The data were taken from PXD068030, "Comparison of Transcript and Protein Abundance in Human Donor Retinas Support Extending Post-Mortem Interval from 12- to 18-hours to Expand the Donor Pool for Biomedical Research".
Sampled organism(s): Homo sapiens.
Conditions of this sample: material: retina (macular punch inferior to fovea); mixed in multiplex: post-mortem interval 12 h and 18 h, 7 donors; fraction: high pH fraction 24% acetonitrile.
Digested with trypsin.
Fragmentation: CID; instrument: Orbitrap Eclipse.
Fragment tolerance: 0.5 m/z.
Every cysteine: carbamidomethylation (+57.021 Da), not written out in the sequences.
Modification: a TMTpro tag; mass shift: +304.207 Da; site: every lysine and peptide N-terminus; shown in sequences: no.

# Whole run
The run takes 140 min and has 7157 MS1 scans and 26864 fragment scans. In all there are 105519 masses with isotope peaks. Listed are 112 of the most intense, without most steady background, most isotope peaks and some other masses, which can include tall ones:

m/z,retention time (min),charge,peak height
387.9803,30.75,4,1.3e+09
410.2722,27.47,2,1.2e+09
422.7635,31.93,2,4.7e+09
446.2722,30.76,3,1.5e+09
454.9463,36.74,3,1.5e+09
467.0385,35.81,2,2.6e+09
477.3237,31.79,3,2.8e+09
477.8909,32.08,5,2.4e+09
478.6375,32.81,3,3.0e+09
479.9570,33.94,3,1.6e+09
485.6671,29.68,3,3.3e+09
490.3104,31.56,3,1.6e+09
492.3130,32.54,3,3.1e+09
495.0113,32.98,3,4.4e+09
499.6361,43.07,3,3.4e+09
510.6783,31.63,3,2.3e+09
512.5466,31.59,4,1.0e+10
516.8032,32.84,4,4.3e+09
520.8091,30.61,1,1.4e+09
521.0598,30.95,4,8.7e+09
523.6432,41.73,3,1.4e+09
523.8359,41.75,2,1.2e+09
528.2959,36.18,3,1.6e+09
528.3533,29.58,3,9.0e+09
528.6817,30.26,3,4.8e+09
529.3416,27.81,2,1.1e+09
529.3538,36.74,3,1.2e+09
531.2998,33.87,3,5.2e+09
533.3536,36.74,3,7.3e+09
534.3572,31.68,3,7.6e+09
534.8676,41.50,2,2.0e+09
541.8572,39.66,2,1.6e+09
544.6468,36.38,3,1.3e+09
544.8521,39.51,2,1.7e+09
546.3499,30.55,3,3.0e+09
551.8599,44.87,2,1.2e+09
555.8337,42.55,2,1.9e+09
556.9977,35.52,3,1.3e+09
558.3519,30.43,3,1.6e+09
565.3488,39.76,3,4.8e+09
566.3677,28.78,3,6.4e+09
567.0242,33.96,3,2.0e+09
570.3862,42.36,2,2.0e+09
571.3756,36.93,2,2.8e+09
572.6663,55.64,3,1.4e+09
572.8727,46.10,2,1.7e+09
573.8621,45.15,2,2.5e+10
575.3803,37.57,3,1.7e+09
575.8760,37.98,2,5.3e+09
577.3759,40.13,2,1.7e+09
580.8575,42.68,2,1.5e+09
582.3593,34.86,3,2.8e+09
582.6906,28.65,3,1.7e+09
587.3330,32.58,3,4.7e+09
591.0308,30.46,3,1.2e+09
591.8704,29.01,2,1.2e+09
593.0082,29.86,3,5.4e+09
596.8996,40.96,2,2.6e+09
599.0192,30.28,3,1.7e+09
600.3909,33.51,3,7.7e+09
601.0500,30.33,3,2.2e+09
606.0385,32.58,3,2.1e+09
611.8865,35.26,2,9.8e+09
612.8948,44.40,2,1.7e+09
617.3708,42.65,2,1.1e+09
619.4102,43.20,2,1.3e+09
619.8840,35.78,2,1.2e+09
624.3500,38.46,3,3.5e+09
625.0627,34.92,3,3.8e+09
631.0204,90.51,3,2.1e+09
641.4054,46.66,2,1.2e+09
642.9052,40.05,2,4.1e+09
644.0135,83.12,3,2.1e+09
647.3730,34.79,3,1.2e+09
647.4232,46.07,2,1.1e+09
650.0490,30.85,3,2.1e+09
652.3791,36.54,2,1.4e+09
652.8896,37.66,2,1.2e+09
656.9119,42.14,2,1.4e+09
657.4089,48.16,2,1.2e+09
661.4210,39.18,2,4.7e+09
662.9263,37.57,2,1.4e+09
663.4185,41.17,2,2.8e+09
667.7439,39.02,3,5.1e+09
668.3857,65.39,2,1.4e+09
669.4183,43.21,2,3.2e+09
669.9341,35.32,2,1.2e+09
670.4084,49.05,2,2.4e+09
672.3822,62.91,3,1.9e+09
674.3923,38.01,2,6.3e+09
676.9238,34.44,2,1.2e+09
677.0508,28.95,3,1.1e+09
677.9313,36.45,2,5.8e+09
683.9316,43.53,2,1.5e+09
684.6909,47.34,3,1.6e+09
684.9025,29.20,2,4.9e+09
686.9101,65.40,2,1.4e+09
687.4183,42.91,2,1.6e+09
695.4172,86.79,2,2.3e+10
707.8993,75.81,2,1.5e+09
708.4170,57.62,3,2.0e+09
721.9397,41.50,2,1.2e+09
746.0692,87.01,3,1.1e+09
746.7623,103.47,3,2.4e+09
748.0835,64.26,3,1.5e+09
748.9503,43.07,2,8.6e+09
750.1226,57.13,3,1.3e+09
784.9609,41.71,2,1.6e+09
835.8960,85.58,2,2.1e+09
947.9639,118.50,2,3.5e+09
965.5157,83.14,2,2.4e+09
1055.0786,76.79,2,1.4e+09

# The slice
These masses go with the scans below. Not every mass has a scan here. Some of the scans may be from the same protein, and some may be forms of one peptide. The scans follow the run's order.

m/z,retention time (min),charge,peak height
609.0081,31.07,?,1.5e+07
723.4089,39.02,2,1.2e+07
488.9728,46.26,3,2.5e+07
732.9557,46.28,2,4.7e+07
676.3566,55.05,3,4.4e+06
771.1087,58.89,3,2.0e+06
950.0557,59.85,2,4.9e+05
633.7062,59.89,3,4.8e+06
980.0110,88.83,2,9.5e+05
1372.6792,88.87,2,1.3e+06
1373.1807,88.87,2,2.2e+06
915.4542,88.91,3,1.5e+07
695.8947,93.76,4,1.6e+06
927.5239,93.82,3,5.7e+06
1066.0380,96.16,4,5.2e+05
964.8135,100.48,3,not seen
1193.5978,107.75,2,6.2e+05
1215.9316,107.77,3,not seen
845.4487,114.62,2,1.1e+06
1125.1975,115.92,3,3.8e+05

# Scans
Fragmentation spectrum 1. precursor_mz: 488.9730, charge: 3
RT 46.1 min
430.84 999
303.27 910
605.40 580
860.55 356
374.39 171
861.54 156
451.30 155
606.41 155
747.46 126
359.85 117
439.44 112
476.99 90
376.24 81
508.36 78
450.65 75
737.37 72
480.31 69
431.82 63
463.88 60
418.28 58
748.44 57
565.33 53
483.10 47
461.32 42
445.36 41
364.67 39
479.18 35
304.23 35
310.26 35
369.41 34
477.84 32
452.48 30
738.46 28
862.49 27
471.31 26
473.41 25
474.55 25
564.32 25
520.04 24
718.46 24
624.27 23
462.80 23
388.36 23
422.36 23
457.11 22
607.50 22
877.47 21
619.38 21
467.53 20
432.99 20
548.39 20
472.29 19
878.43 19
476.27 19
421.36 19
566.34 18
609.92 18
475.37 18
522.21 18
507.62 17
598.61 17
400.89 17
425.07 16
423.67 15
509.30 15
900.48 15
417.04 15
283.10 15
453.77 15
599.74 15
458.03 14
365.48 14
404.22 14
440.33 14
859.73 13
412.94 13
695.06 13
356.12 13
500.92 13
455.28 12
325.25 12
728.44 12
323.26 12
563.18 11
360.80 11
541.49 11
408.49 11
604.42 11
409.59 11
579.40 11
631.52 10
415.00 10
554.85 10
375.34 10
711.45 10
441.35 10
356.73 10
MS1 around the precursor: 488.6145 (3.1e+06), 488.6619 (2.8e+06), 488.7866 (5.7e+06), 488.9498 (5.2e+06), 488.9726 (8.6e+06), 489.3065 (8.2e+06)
Candidate sequences:
  TNVQLPGK | 0.99
Ions assigned:
- y3 2+, 303.27
- y4 2+, 359.85
- b4 2+, 374.39
- b5 2+, 430.84
- y1, 451.30
- y1 isotope, 452.48
- y6 2+, 473.41
- y2, 508.36
- y2 isotope, 509.30
- y3, 605.40
- y3 isotope, 606.41
- b3, 619.38
- y4, 718.46
- b4, 747.46
- b4 isotope, 748.44
- b5, 860.55
- b5 isotope, 861.54

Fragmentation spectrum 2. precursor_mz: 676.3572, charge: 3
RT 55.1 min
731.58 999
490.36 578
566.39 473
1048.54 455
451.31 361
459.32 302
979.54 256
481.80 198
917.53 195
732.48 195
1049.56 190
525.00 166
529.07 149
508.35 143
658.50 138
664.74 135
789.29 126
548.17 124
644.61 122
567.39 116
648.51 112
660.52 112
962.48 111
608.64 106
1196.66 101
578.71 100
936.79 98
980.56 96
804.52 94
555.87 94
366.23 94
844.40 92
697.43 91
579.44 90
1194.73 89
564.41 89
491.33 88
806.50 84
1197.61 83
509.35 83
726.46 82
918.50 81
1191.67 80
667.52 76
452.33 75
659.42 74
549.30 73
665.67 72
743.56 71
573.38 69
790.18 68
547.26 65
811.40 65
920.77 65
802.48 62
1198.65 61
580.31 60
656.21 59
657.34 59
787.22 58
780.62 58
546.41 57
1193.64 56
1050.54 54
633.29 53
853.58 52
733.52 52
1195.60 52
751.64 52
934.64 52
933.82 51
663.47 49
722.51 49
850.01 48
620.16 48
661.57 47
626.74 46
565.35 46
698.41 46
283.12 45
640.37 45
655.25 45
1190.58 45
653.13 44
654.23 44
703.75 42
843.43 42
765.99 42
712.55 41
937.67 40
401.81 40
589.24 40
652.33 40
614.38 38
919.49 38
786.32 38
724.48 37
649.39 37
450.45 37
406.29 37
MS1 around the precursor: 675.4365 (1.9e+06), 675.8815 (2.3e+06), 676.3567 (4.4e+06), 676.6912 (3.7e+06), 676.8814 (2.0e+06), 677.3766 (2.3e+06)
Candidate sequences:
  LQNAADMPANMDK | 0.99
Ions assigned:
- y1, 451.31
- y1 isotope, 452.33
- b6 2+, 459.32
- y6 2+, 490.36
- b7 2+, 525.00
- b2, 546.41
- y7 2+, 555.87
- b8-H2O 2+, 564.41
- y2, 566.39
- y2 isotope, 567.39
- b3, 660.52
- b3 isotope, 661.57
- y3, 697.43
- y3 isotope, 698.41
- b11 2+, 731.58
- b5, 802.48
- y4, 811.40
- b6, 917.53
- b6 isotope, 918.50
- y6-NH3, 962.48
- y6, 979.54
- y6 isotope, 980.56
- b7, 1048.54
- b7 isotope, 1049.56

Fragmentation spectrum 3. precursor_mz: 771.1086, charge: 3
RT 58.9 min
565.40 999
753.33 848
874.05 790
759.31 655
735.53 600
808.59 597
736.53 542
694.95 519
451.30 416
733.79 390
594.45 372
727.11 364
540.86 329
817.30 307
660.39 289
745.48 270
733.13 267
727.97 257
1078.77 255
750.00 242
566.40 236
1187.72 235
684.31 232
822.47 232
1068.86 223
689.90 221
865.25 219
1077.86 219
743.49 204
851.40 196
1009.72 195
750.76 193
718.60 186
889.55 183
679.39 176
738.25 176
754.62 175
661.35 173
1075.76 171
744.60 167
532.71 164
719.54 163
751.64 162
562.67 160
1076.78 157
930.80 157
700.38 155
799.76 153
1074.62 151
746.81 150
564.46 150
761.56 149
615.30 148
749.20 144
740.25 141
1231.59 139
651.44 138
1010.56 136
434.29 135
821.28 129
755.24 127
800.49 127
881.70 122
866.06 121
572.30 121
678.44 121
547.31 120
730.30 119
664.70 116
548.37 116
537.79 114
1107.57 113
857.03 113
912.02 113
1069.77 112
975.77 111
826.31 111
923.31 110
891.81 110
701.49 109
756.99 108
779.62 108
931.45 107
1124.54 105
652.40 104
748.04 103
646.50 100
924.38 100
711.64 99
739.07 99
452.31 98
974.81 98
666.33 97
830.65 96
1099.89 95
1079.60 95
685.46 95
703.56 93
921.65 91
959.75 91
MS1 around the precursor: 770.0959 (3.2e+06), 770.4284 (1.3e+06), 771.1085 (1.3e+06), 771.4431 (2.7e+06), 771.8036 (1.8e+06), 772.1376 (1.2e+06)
Candidate sequences:
  EILTQGQINSTSGLNK | 0.99
Ions assigned:
- b1, 434.29
- y1, 451.30
- y1 isotope, 452.31
- b2, 547.31
- y2, 565.40
- y2 isotope, 566.40
- b8 2+, 594.45
- b9 2+, 651.44
- b3, 660.39
- y3, 678.44
- b10 2+, 694.95
- y4, 735.53
- b4-H2O, 743.49
- b11 2+, 745.48
- b4, 761.56
- b13-H2O 2+, 808.59
- b13 2+, 817.30
- y5, 822.47
- b14 2+, 874.05
- b5, 889.55
- y7, 1010.56
- b7, 1074.62
- y8, 1124.54
- b8, 1187.72

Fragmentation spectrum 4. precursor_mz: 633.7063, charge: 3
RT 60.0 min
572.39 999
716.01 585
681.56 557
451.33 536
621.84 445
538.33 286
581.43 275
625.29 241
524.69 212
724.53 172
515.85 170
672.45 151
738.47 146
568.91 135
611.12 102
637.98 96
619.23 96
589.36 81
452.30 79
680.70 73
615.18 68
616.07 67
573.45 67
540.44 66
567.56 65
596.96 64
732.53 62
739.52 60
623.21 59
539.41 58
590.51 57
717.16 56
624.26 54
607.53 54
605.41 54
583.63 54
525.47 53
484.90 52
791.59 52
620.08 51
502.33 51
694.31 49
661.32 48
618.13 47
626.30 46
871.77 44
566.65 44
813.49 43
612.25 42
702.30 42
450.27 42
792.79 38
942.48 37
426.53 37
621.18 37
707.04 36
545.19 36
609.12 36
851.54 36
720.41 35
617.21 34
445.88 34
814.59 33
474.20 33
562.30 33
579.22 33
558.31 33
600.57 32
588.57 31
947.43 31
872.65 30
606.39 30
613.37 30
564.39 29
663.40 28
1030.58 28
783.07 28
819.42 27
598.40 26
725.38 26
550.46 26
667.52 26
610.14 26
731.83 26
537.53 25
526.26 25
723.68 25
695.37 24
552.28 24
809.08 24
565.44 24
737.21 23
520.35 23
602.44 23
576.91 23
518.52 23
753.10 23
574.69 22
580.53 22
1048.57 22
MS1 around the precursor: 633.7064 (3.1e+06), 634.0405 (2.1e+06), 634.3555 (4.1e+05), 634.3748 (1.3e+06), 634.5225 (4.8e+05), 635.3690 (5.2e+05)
Candidate sequences:
  GTVQEAGTLLSSK | 0.99
Ions assigned:
- y1, 451.33
- y1 isotope, 452.30
- b8-H2O 2+, 515.85
- b8 2+, 524.69
- y2, 538.33
- y2 isotope, 539.41
- b3, 562.30
- b9-H2O 2+, 572.39
- b9 2+, 581.43
- y3, 625.29
- y3 isotope, 626.30
- b10 2+, 637.98
- b4-H2O or b11-H2O 2+, 672.45
- b11 2+, 681.56
- b12-H2O 2+, 716.01
- y4, 738.47
- y4 isotope, 739.52
- b5, 819.42
- y5, 851.54
- b7, 947.43
- b8, 1048.57

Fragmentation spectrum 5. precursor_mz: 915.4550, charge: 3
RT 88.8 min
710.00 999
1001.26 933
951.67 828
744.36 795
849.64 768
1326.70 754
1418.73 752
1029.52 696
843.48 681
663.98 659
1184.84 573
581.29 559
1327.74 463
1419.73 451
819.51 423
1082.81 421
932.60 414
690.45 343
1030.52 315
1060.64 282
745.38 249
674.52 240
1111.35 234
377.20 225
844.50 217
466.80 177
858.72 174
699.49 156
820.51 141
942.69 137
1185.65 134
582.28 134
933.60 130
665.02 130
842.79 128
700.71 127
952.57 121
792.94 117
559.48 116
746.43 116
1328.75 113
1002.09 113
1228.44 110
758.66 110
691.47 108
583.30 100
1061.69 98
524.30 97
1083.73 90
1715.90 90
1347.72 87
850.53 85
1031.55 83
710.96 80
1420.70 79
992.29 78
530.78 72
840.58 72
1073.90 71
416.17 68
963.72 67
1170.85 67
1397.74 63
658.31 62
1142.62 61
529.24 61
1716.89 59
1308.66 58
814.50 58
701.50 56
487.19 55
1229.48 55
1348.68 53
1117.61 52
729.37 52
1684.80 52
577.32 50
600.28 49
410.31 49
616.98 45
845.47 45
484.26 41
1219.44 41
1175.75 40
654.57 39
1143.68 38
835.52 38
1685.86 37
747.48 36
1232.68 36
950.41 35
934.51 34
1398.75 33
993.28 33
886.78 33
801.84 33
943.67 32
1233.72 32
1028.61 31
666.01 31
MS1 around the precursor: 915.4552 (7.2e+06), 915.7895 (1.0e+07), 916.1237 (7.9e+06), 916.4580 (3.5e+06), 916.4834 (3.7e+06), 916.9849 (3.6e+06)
Candidate sequences:
  GNTIEIQGDDAPSLWVYGFSDR | 0.99
Ions assigned:
- y3, 377.20
- b6 2+, 466.80
- y4, 524.30
- b8 2+ or b3-H2O, 559.48
- b3, 577.32
- y5, 581.29
- y5 isotope, 582.28
- y11 2+, 663.98
- b10 2+, 674.52
- b4, 690.45
- b4 isotope, 691.47
- y12 2+, 699.49
- b11 2+, 710.00
- y6, 744.36
- y6 isotope, 745.38
- b12 2+, 758.66
- b13-H2O 2+, 792.94
- b13 2+, 801.84
- y14 2+, 814.50
- b5, 819.51
- b5 isotope, 820.51
- y15 2+, 842.79
- y7, 843.48
- y7 isotope, 844.50
- b14-H2O 2+, 849.64
- b14 2+, 858.72
- b6, 932.60
- b6 isotope, 933.60
- b15-H2O 2+, 942.69
- b15 2+, 951.67
- y17 2+, 963.72
- b16 2+, 1001.26
- y8, 1029.52
- y8 isotope, 1030.52
- b7, 1060.64
- b7 isotope, 1061.69
- b17 2+, 1082.81
- b18 2+, 1111.35
- b8, 1117.61
- y9, 1142.62
- y9 isotope, 1143.68
- b19-H2O 2+, 1175.75
- b19 2+, 1184.84
- b20 2+, 1228.44
- b9, 1232.68
- b9 isotope, 1233.72
- y11-H2O, 1308.66
- y11, 1326.70
- y11 isotope, 1327.74
- b10, 1347.72
- b10 isotope, 1348.68
- y12, 1397.74
- y12 isotope, 1398.75
- b11, 1418.73
- b11 isotope, 1419.73
- y15, 1684.80
- y15 isotope, 1685.86
- b14, 1715.90
- b14 isotope, 1716.89

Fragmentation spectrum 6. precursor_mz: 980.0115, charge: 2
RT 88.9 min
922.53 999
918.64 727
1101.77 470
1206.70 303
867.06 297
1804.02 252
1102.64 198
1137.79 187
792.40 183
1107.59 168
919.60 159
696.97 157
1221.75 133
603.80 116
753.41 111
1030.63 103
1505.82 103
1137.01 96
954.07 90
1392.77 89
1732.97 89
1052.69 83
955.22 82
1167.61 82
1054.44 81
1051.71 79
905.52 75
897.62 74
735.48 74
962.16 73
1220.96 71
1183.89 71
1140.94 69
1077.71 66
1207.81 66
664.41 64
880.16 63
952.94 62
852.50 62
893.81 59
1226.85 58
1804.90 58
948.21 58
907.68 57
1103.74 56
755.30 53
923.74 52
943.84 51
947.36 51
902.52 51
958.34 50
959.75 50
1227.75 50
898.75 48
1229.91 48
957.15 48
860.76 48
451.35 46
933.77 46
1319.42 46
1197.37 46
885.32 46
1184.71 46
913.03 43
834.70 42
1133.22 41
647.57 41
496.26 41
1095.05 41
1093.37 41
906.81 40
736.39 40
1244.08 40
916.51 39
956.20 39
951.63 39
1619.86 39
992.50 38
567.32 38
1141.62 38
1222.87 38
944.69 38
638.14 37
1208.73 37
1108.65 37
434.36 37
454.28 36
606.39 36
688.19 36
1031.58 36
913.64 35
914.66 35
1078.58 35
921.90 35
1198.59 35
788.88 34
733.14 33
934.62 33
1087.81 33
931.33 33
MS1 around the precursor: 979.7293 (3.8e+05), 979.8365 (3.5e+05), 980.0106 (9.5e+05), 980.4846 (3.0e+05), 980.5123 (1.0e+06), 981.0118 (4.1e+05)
Candidate sequences:
  EATADISDVWLNLAH | 0.99
Ions assigned:
- b1, 434.36
- y4, 454.28
- y5, 567.32
- b3, 606.39
- y6-H2O, 735.48
- y6, 753.41
- b5, 792.40
- y7, 852.50
- b6, 905.52
- b7, 992.50
- y9, 1054.44
- b8, 1107.59
- b8 isotope, 1108.65
- y10, 1167.61
- b9, 1206.70
- b9 isotope, 1207.81
- b10, 1392.77
- b11, 1505.82
- b12, 1619.86
- b13, 1732.97
- b14, 1804.02
- b14 isotope, 1804.90

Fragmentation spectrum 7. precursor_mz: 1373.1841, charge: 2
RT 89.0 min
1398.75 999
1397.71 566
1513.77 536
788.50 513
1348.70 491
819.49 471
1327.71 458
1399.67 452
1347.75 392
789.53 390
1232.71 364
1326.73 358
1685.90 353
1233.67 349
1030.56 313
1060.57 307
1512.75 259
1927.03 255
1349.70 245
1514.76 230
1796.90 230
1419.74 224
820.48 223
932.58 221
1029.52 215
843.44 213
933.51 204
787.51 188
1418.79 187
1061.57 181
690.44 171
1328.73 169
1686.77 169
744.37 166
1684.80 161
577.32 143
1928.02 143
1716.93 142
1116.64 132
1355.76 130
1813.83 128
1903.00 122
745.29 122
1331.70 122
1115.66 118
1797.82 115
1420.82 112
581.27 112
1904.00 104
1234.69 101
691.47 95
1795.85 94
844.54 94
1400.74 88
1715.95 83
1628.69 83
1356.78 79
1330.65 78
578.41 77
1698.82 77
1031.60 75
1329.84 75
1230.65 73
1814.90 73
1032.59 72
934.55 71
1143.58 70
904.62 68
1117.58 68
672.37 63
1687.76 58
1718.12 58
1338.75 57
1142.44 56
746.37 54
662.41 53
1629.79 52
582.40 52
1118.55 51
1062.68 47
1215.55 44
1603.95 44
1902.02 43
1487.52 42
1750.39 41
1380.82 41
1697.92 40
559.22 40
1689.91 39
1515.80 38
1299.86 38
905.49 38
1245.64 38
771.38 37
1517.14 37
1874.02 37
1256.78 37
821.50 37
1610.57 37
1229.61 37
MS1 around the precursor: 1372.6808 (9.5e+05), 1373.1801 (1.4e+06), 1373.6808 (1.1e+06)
Candidate sequences:
  GNTIEIQGDDAPSLWVYGFSDR via the M+1 peak | 0.75
  GNTIEIQ[+0.9840]GDDAPSLWVYGFSDR | 0.20
Ions assigned, assuming the first:
- b3, 577.32
- y5, 581.27
- y5 isotope, 582.40
- a4, 662.41
- b4-H2O, 672.37
- b4, 690.44
- b4 isotope, 691.47
- y6, 744.37
- b5, 819.49
- b5 isotope, 820.48
- y7, 843.44
- y7 isotope, 844.54
- a6, 904.62
- b6, 932.58
- y8, 1029.52
- b7, 1060.57
- b7 isotope, 1061.57
- b9-NH3, 1215.55
- y10, 1229.61
- b9, 1232.71
- b9 isotope, 1233.67
- y11, 1326.73
- b10-NH3, 1330.65
- b10, 1347.75
- y12, 1397.71
- b11, 1418.79
- y13, 1512.75
- b12, 1515.80
- y15, 1684.80
- b14-H2O, 1697.92
- b14-NH3, 1698.82
- b14, 1715.95
- y16-NH3, 1795.85
- a15, 1874.02
- b15, 1902.02

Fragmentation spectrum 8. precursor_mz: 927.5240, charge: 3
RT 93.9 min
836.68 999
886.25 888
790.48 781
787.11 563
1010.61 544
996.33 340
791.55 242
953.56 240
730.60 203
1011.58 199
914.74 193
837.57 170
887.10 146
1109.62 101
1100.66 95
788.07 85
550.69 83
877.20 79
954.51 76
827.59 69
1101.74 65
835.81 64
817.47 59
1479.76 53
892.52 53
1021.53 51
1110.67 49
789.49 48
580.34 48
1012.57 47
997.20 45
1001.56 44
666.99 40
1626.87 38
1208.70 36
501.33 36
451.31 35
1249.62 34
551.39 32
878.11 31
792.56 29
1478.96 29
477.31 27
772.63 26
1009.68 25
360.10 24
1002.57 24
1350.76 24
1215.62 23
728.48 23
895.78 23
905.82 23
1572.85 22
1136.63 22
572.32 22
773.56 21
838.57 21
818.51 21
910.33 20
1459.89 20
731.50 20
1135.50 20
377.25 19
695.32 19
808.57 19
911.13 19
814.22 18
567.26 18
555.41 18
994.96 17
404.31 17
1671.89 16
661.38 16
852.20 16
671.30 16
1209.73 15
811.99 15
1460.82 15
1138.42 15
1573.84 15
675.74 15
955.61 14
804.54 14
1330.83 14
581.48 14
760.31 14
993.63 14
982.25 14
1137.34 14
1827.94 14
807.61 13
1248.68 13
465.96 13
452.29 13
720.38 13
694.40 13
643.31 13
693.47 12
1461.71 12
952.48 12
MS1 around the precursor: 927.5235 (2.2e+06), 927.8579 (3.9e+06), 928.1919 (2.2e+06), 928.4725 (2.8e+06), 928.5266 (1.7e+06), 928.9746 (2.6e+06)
Candidate sequences:
  VGDQILAVDDEIVVGYPIEK | 0.99
Ions assigned:
- y1, 451.31
- y1 isotope, 452.29
- y5 2+, 477.31
- b8 2+, 550.69
- y2, 580.34
- y2 isotope, 581.48
- b11 2+, 730.60
- b12 2+, 787.11
- a5, 789.49
- y4, 790.48
- y4 isotope, 791.55
- b5, 817.47
- b5 isotope, 818.51
- b13-H2O 2+, 827.59
- b13 2+, 836.68
- b14 2+, 886.25
- b15 2+, 914.74
- y5, 953.56
- y5 isotope, 954.51
- b16 2+, 996.33
- b7, 1001.56
- b7 isotope, 1002.57
- y6, 1010.61
- y6 isotope, 1011.58
- b8, 1100.66
- b8 isotope, 1101.74
- y7, 1109.62
- y7 isotope, 1110.67
- y8, 1208.70
- y8 isotope, 1209.73
- b9, 1215.62
- b11, 1459.89
- b11 isotope, 1460.82
- b12, 1572.85
- b12 isotope, 1573.84
- b13, 1671.89

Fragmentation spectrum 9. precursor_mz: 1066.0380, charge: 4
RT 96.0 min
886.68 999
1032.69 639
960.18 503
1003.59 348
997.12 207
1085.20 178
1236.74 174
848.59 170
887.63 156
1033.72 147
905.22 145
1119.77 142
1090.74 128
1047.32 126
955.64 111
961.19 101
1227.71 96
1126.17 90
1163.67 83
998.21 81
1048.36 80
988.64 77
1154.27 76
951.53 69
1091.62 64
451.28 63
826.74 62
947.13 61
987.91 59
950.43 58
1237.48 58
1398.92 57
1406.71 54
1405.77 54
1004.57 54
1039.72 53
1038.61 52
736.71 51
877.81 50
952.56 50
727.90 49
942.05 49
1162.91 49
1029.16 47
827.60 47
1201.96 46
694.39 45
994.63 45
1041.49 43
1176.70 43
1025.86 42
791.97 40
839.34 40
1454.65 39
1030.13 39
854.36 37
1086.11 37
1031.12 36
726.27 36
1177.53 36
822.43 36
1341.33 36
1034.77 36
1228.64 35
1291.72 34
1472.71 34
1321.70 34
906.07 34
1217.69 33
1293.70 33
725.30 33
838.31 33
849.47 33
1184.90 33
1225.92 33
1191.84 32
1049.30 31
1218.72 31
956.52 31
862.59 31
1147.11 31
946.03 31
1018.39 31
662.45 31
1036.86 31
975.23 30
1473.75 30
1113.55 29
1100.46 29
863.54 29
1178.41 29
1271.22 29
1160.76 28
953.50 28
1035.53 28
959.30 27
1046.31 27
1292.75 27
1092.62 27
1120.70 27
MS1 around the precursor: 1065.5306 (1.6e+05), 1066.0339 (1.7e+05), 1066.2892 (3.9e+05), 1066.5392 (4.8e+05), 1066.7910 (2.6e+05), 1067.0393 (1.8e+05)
Candidate sequences:
  TESEEACTEIQLLTTASSSFPPASELNLQQDQK | 0.99
Ions assigned:
- y1, 451.28
- y3, 694.39
- y4, 822.43
- b12 2+, 848.59
- y13 2+, 886.68
- b13 2+, 905.22
- y5, 950.43
- b6, 951.53
- b6 isotope, 952.56
- b14 2+, 955.64
- y14 2+, 960.18
- y15 2+, 1003.59
- b16-H2O 2+, 1032.69
- y16 2+, 1047.32
- b17 2+, 1085.20
- y17 2+, 1090.74
- b18-H2O 2+, 1119.77
- y18 2+, 1126.17
- b20-H2O 2+, 1236.74
- b10, 1454.65

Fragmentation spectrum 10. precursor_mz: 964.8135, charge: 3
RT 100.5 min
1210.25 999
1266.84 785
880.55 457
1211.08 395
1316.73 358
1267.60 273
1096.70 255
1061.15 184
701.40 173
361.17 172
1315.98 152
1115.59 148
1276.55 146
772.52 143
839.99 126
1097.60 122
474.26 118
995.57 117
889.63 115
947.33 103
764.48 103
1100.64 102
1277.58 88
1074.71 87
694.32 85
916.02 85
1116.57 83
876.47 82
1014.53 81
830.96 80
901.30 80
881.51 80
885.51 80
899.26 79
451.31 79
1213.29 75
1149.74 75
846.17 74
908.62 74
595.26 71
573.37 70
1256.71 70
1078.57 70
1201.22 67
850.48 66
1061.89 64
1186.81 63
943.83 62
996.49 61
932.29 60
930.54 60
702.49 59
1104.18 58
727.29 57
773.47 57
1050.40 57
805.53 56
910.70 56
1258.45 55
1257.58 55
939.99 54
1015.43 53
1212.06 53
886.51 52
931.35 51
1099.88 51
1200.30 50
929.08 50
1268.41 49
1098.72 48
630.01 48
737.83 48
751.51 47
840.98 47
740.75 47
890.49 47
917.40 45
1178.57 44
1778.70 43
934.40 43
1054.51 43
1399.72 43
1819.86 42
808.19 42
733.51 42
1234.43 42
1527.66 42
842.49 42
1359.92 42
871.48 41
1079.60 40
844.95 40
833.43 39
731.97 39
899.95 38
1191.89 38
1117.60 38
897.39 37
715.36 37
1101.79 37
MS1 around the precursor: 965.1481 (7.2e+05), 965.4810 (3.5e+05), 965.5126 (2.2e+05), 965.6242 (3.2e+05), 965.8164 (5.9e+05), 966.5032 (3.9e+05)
Candidate sequences:
  CYVDM[+15.9949]STVDADTVTELAQVIVSR | 0.90
Ions assigned:
- y3, 361.17
- y4, 474.26
- y5, 573.37
- y6, 701.40
- y6 isotope, 702.49
- b3, 727.29
- y14 2+, 751.51
- y7, 772.52
- y7 isotope, 773.47
- b12-H2O 2+, 830.96
- b12 2+, 839.99
- b4, 842.49
- b13-H2O 2+, 880.55
- y8, 885.51
- y8 isotope, 886.51
- b13 2+, 889.63
- b14 2+, 939.99
- b15-H2O 2+, 995.57
- y9, 1014.53
- y9 isotope, 1015.43
- b16 2+, 1061.15
- y20-H2O 2+, 1074.71
- b17 2+, 1096.70
- y10, 1115.59
- y10 isotope, 1116.57
- b19 2+, 1210.25
- b20 2+, 1266.84
- b8, 1276.55
- b8 isotope, 1277.58
- b21 2+, 1315.98

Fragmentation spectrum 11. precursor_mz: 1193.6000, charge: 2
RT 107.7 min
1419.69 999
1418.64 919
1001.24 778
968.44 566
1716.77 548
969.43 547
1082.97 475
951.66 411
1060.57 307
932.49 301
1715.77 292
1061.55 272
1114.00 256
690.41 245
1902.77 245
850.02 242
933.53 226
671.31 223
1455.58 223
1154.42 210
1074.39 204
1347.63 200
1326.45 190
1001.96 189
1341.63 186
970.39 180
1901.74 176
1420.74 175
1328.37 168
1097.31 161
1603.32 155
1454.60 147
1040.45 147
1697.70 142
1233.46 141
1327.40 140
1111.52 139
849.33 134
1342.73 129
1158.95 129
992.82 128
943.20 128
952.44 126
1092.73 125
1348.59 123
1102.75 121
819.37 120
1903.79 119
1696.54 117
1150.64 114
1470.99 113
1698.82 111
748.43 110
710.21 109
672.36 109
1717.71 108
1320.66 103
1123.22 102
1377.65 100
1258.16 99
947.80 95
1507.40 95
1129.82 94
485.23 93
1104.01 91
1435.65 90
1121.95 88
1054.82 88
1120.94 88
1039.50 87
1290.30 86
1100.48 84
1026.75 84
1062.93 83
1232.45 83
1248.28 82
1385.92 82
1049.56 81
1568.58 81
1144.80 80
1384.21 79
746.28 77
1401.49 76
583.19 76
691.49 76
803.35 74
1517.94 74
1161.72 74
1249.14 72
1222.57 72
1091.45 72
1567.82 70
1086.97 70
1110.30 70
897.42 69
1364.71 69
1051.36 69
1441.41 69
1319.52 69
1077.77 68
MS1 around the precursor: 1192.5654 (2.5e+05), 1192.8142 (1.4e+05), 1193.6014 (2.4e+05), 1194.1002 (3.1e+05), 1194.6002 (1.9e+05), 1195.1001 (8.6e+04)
Against scan 5, this peptide measures about 358.16 Da lighter. Recurring here: scan 5's b4, b5, b6, b7, b9, b10, b11 and b14. Shifted by that mass: scan 5's y7 to 485.23 (y4 here), y8 to 671.31 (y5 here), y11 to 968.44 (y8 here), y12 to 1039.50 (y9 here), y15 to 1326.45 (y12 here).
Candidate sequences:
  GNTIEIQGDDAPSLWVYGF | 0.99
Ions assigned:
- y4, 485.23
- y5, 671.31
- b4, 690.41
- b4 isotope, 691.49
- b5, 819.37
- b6, 932.49
- b6 isotope, 933.53
- y8, 968.44
- y9, 1039.50
- b7, 1060.57
- b8-NH3, 1100.48
- y10, 1154.42
- b9, 1232.45
- y12, 1326.45
- y12 isotope, 1327.40
- b10, 1347.63
- b10 isotope, 1348.59
- b11, 1418.64
- b11 isotope, 1419.69
- y13, 1454.60
- y14, 1567.82
- b14, 1715.77

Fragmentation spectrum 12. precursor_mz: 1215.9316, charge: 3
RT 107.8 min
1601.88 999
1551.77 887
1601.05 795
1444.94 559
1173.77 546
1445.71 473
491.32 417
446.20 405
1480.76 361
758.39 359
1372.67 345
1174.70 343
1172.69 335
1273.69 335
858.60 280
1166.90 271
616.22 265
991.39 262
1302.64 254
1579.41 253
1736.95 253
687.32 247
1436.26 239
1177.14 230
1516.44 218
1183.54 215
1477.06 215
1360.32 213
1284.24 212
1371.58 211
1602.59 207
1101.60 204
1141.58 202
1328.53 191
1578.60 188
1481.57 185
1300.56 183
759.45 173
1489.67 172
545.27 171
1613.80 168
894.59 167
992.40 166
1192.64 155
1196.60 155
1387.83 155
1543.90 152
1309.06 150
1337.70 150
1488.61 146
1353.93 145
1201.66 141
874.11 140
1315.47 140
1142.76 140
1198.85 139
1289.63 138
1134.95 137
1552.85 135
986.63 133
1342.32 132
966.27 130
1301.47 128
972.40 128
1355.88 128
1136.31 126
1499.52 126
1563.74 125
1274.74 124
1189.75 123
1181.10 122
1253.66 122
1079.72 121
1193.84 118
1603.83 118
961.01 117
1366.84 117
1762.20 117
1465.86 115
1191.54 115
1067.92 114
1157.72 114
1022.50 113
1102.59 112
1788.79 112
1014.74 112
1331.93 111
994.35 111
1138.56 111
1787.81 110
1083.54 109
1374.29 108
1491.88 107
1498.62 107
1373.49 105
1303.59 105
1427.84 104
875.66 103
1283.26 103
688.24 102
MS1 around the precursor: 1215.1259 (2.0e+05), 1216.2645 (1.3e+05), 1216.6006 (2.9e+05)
Candidate sequences:
  SVPCQDPITGENLASCLQAQAEDVAAAVEAAR | 0.99
Ions assigned:
- y4, 446.20
- b2, 491.32
- y5, 545.27
- y6, 616.22
- y7, 687.32
- y7 isotope, 688.24
- y8, 758.39
- y8 isotope, 759.45
- y19 2+, 966.27
- y10, 972.40
- b6, 991.39
- b6 isotope, 992.40
- y20 2+, 1022.50
- y21 2+, 1079.72
- y11-H2O, 1083.54
- y11, 1101.60
- y11 isotope, 1102.59
- y23 2+ or y12, 1172.69
- b19 2+, 1173.77
- b8-H2O, 1183.54
- b8, 1201.66
- y13, 1300.56
- y13 isotope, 1301.47
- b9, 1302.64
- b9 isotope, 1303.59
- b22 2+, 1337.70
- y14, 1371.58
- b24 2+, 1444.94
- b11, 1488.61
- b28 2+, 1601.05

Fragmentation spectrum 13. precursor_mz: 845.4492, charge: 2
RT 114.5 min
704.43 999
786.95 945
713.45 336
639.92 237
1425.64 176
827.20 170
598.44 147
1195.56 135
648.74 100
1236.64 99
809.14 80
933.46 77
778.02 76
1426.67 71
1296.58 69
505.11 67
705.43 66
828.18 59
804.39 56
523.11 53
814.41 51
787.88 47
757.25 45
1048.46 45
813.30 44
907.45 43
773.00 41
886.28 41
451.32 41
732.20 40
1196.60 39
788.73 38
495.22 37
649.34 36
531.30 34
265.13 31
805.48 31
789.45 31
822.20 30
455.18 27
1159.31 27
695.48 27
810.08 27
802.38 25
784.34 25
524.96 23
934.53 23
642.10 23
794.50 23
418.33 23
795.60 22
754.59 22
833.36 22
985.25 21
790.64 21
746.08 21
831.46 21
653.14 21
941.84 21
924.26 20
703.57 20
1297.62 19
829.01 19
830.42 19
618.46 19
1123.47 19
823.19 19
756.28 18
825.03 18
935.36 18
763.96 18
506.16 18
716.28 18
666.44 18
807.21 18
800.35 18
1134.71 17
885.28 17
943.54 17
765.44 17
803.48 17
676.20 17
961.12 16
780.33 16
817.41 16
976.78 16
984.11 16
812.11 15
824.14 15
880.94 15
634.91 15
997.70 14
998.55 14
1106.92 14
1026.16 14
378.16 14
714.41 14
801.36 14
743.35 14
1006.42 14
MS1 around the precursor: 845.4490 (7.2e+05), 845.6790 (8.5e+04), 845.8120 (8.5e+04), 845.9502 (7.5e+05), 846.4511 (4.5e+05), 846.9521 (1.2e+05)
Candidate sequences:
  LISSVEDFTEFV | 0.99
Ions assigned:
- y2, 265.13
- b1, 418.33
- y4, 495.22
- b2, 531.30
- y5, 642.10
- y6, 757.25
- b5, 804.39
- b5 isotope, 805.48
- y7, 886.28
- b6, 933.46
- b6 isotope, 934.53
- b7, 1048.46
- b8, 1195.56
- b8 isotope, 1196.60
- b9, 1296.58
- b9 isotope, 1297.62
- b10, 1425.64
- b10 isotope, 1426.67

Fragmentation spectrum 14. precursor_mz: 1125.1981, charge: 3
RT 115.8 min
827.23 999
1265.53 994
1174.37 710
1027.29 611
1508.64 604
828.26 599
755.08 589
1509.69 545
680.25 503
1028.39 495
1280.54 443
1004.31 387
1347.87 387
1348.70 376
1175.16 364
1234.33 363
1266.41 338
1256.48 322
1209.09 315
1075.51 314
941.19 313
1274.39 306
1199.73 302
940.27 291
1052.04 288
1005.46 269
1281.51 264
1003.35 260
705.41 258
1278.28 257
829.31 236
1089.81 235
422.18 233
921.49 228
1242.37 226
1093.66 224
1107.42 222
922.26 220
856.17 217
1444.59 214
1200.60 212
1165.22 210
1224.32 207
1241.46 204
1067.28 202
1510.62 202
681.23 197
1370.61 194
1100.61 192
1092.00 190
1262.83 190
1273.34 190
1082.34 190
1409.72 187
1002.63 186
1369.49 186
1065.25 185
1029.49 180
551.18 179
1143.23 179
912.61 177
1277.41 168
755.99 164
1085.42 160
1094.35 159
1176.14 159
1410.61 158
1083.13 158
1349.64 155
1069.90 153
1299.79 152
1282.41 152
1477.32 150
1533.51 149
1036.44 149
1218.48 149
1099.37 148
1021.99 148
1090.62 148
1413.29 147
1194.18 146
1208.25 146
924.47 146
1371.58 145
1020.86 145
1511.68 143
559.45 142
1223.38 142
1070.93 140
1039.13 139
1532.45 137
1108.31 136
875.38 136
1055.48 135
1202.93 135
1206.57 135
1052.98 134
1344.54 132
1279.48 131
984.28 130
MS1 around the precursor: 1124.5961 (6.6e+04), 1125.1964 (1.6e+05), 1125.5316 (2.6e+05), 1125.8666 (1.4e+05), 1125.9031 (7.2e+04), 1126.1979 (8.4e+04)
Candidate sequences:
  AEELQEIYEVSDMYQLTSLFEECSR | 0.99
Ions assigned:
- y3, 422.18
- y4, 551.18
- y5, 680.25
- y5 isotope, 681.23
- y6, 827.23
- y6 isotope, 828.26
- b5, 875.38
- b13 2+, 921.49
- y7, 940.27
- b14 2+, 1003.35
- b6, 1004.31
- b6 isotope, 1005.46
- y8, 1027.29
- y8 isotope, 1028.39
- b17 2+, 1174.37
- y10, 1241.46
- b19 2+, 1274.39
- b8, 1280.54
- b8 isotope, 1281.51
- b20 2+, 1347.87
- y11, 1369.49
- y22 2+, 1370.61
- b10, 1508.64
- b10 isotope, 1509.69

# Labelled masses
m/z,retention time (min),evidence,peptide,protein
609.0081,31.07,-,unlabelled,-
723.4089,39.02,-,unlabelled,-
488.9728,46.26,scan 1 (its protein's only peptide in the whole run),TNVQLPGK,RDH12 (rests on one peptide)
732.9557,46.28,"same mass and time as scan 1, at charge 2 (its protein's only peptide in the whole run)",TNVQLPGK,RDH12 (rests on one peptide)
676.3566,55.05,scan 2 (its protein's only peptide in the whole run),LQNAADMPANMDK,NT5C2 (rests on one peptide)
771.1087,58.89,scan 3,EILTQGQINSTSGLNK,RSBN1
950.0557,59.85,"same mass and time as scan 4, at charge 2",GTVQEAGTLLSSK,ANKMY2
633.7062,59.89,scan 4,GTVQEAGTLLSSK,ANKMY2
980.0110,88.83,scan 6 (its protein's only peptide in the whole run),EATADISDVWLNLAH,CTR9 (rests on one peptide)
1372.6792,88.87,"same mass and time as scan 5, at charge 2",GNTIEIQGDDAPSLWVYGFSDR,CRYBB1
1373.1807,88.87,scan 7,GNTIEIQGDDAPSLWVYGFSDR via the M+1 peak (uncertain),CRYBB1
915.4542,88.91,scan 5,GNTIEIQGDDAPSLWVYGFSDR,CRYBB1
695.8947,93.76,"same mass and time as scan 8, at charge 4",VGDQILAVDDEIVVGYPIEK,MPDZ
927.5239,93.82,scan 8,VGDQILAVDDEIVVGYPIEK,MPDZ
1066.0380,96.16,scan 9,TESEEACTEIQLLTTASSSFPPASELNLQQDQK,RSBN1
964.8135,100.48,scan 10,CYVDM[+15.9949]STVDADTVTELAQVIVSR,GLYR1
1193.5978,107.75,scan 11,GNTIEIQGDDAPSLWVYGF,CRYBB1
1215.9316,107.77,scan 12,SVPCQDPITGENLASCLQAQAEDVAAAVEAAR,ALDH16A1
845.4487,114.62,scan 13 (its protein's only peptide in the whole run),LISSVEDFTEFV,TSC2 (rests on one peptide)
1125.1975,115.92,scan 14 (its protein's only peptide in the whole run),AEELQEIYEVSDMYQLTSLFEECSR,KBTBD4 (rests on one peptide)

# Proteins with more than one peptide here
- Scans 3 and 9: 2 peptides of Lysine-specific demethylase 9 (RSBN1, Q5VWQ0). These scans cover residues 291-306 and 741-773 of its 802 residues.
- Scans 5, 7 and 11: 2 peptides of Beta-crystallin B1 (CRYBB1, P53674). These scans cover residues 161-182 of its 252 residues.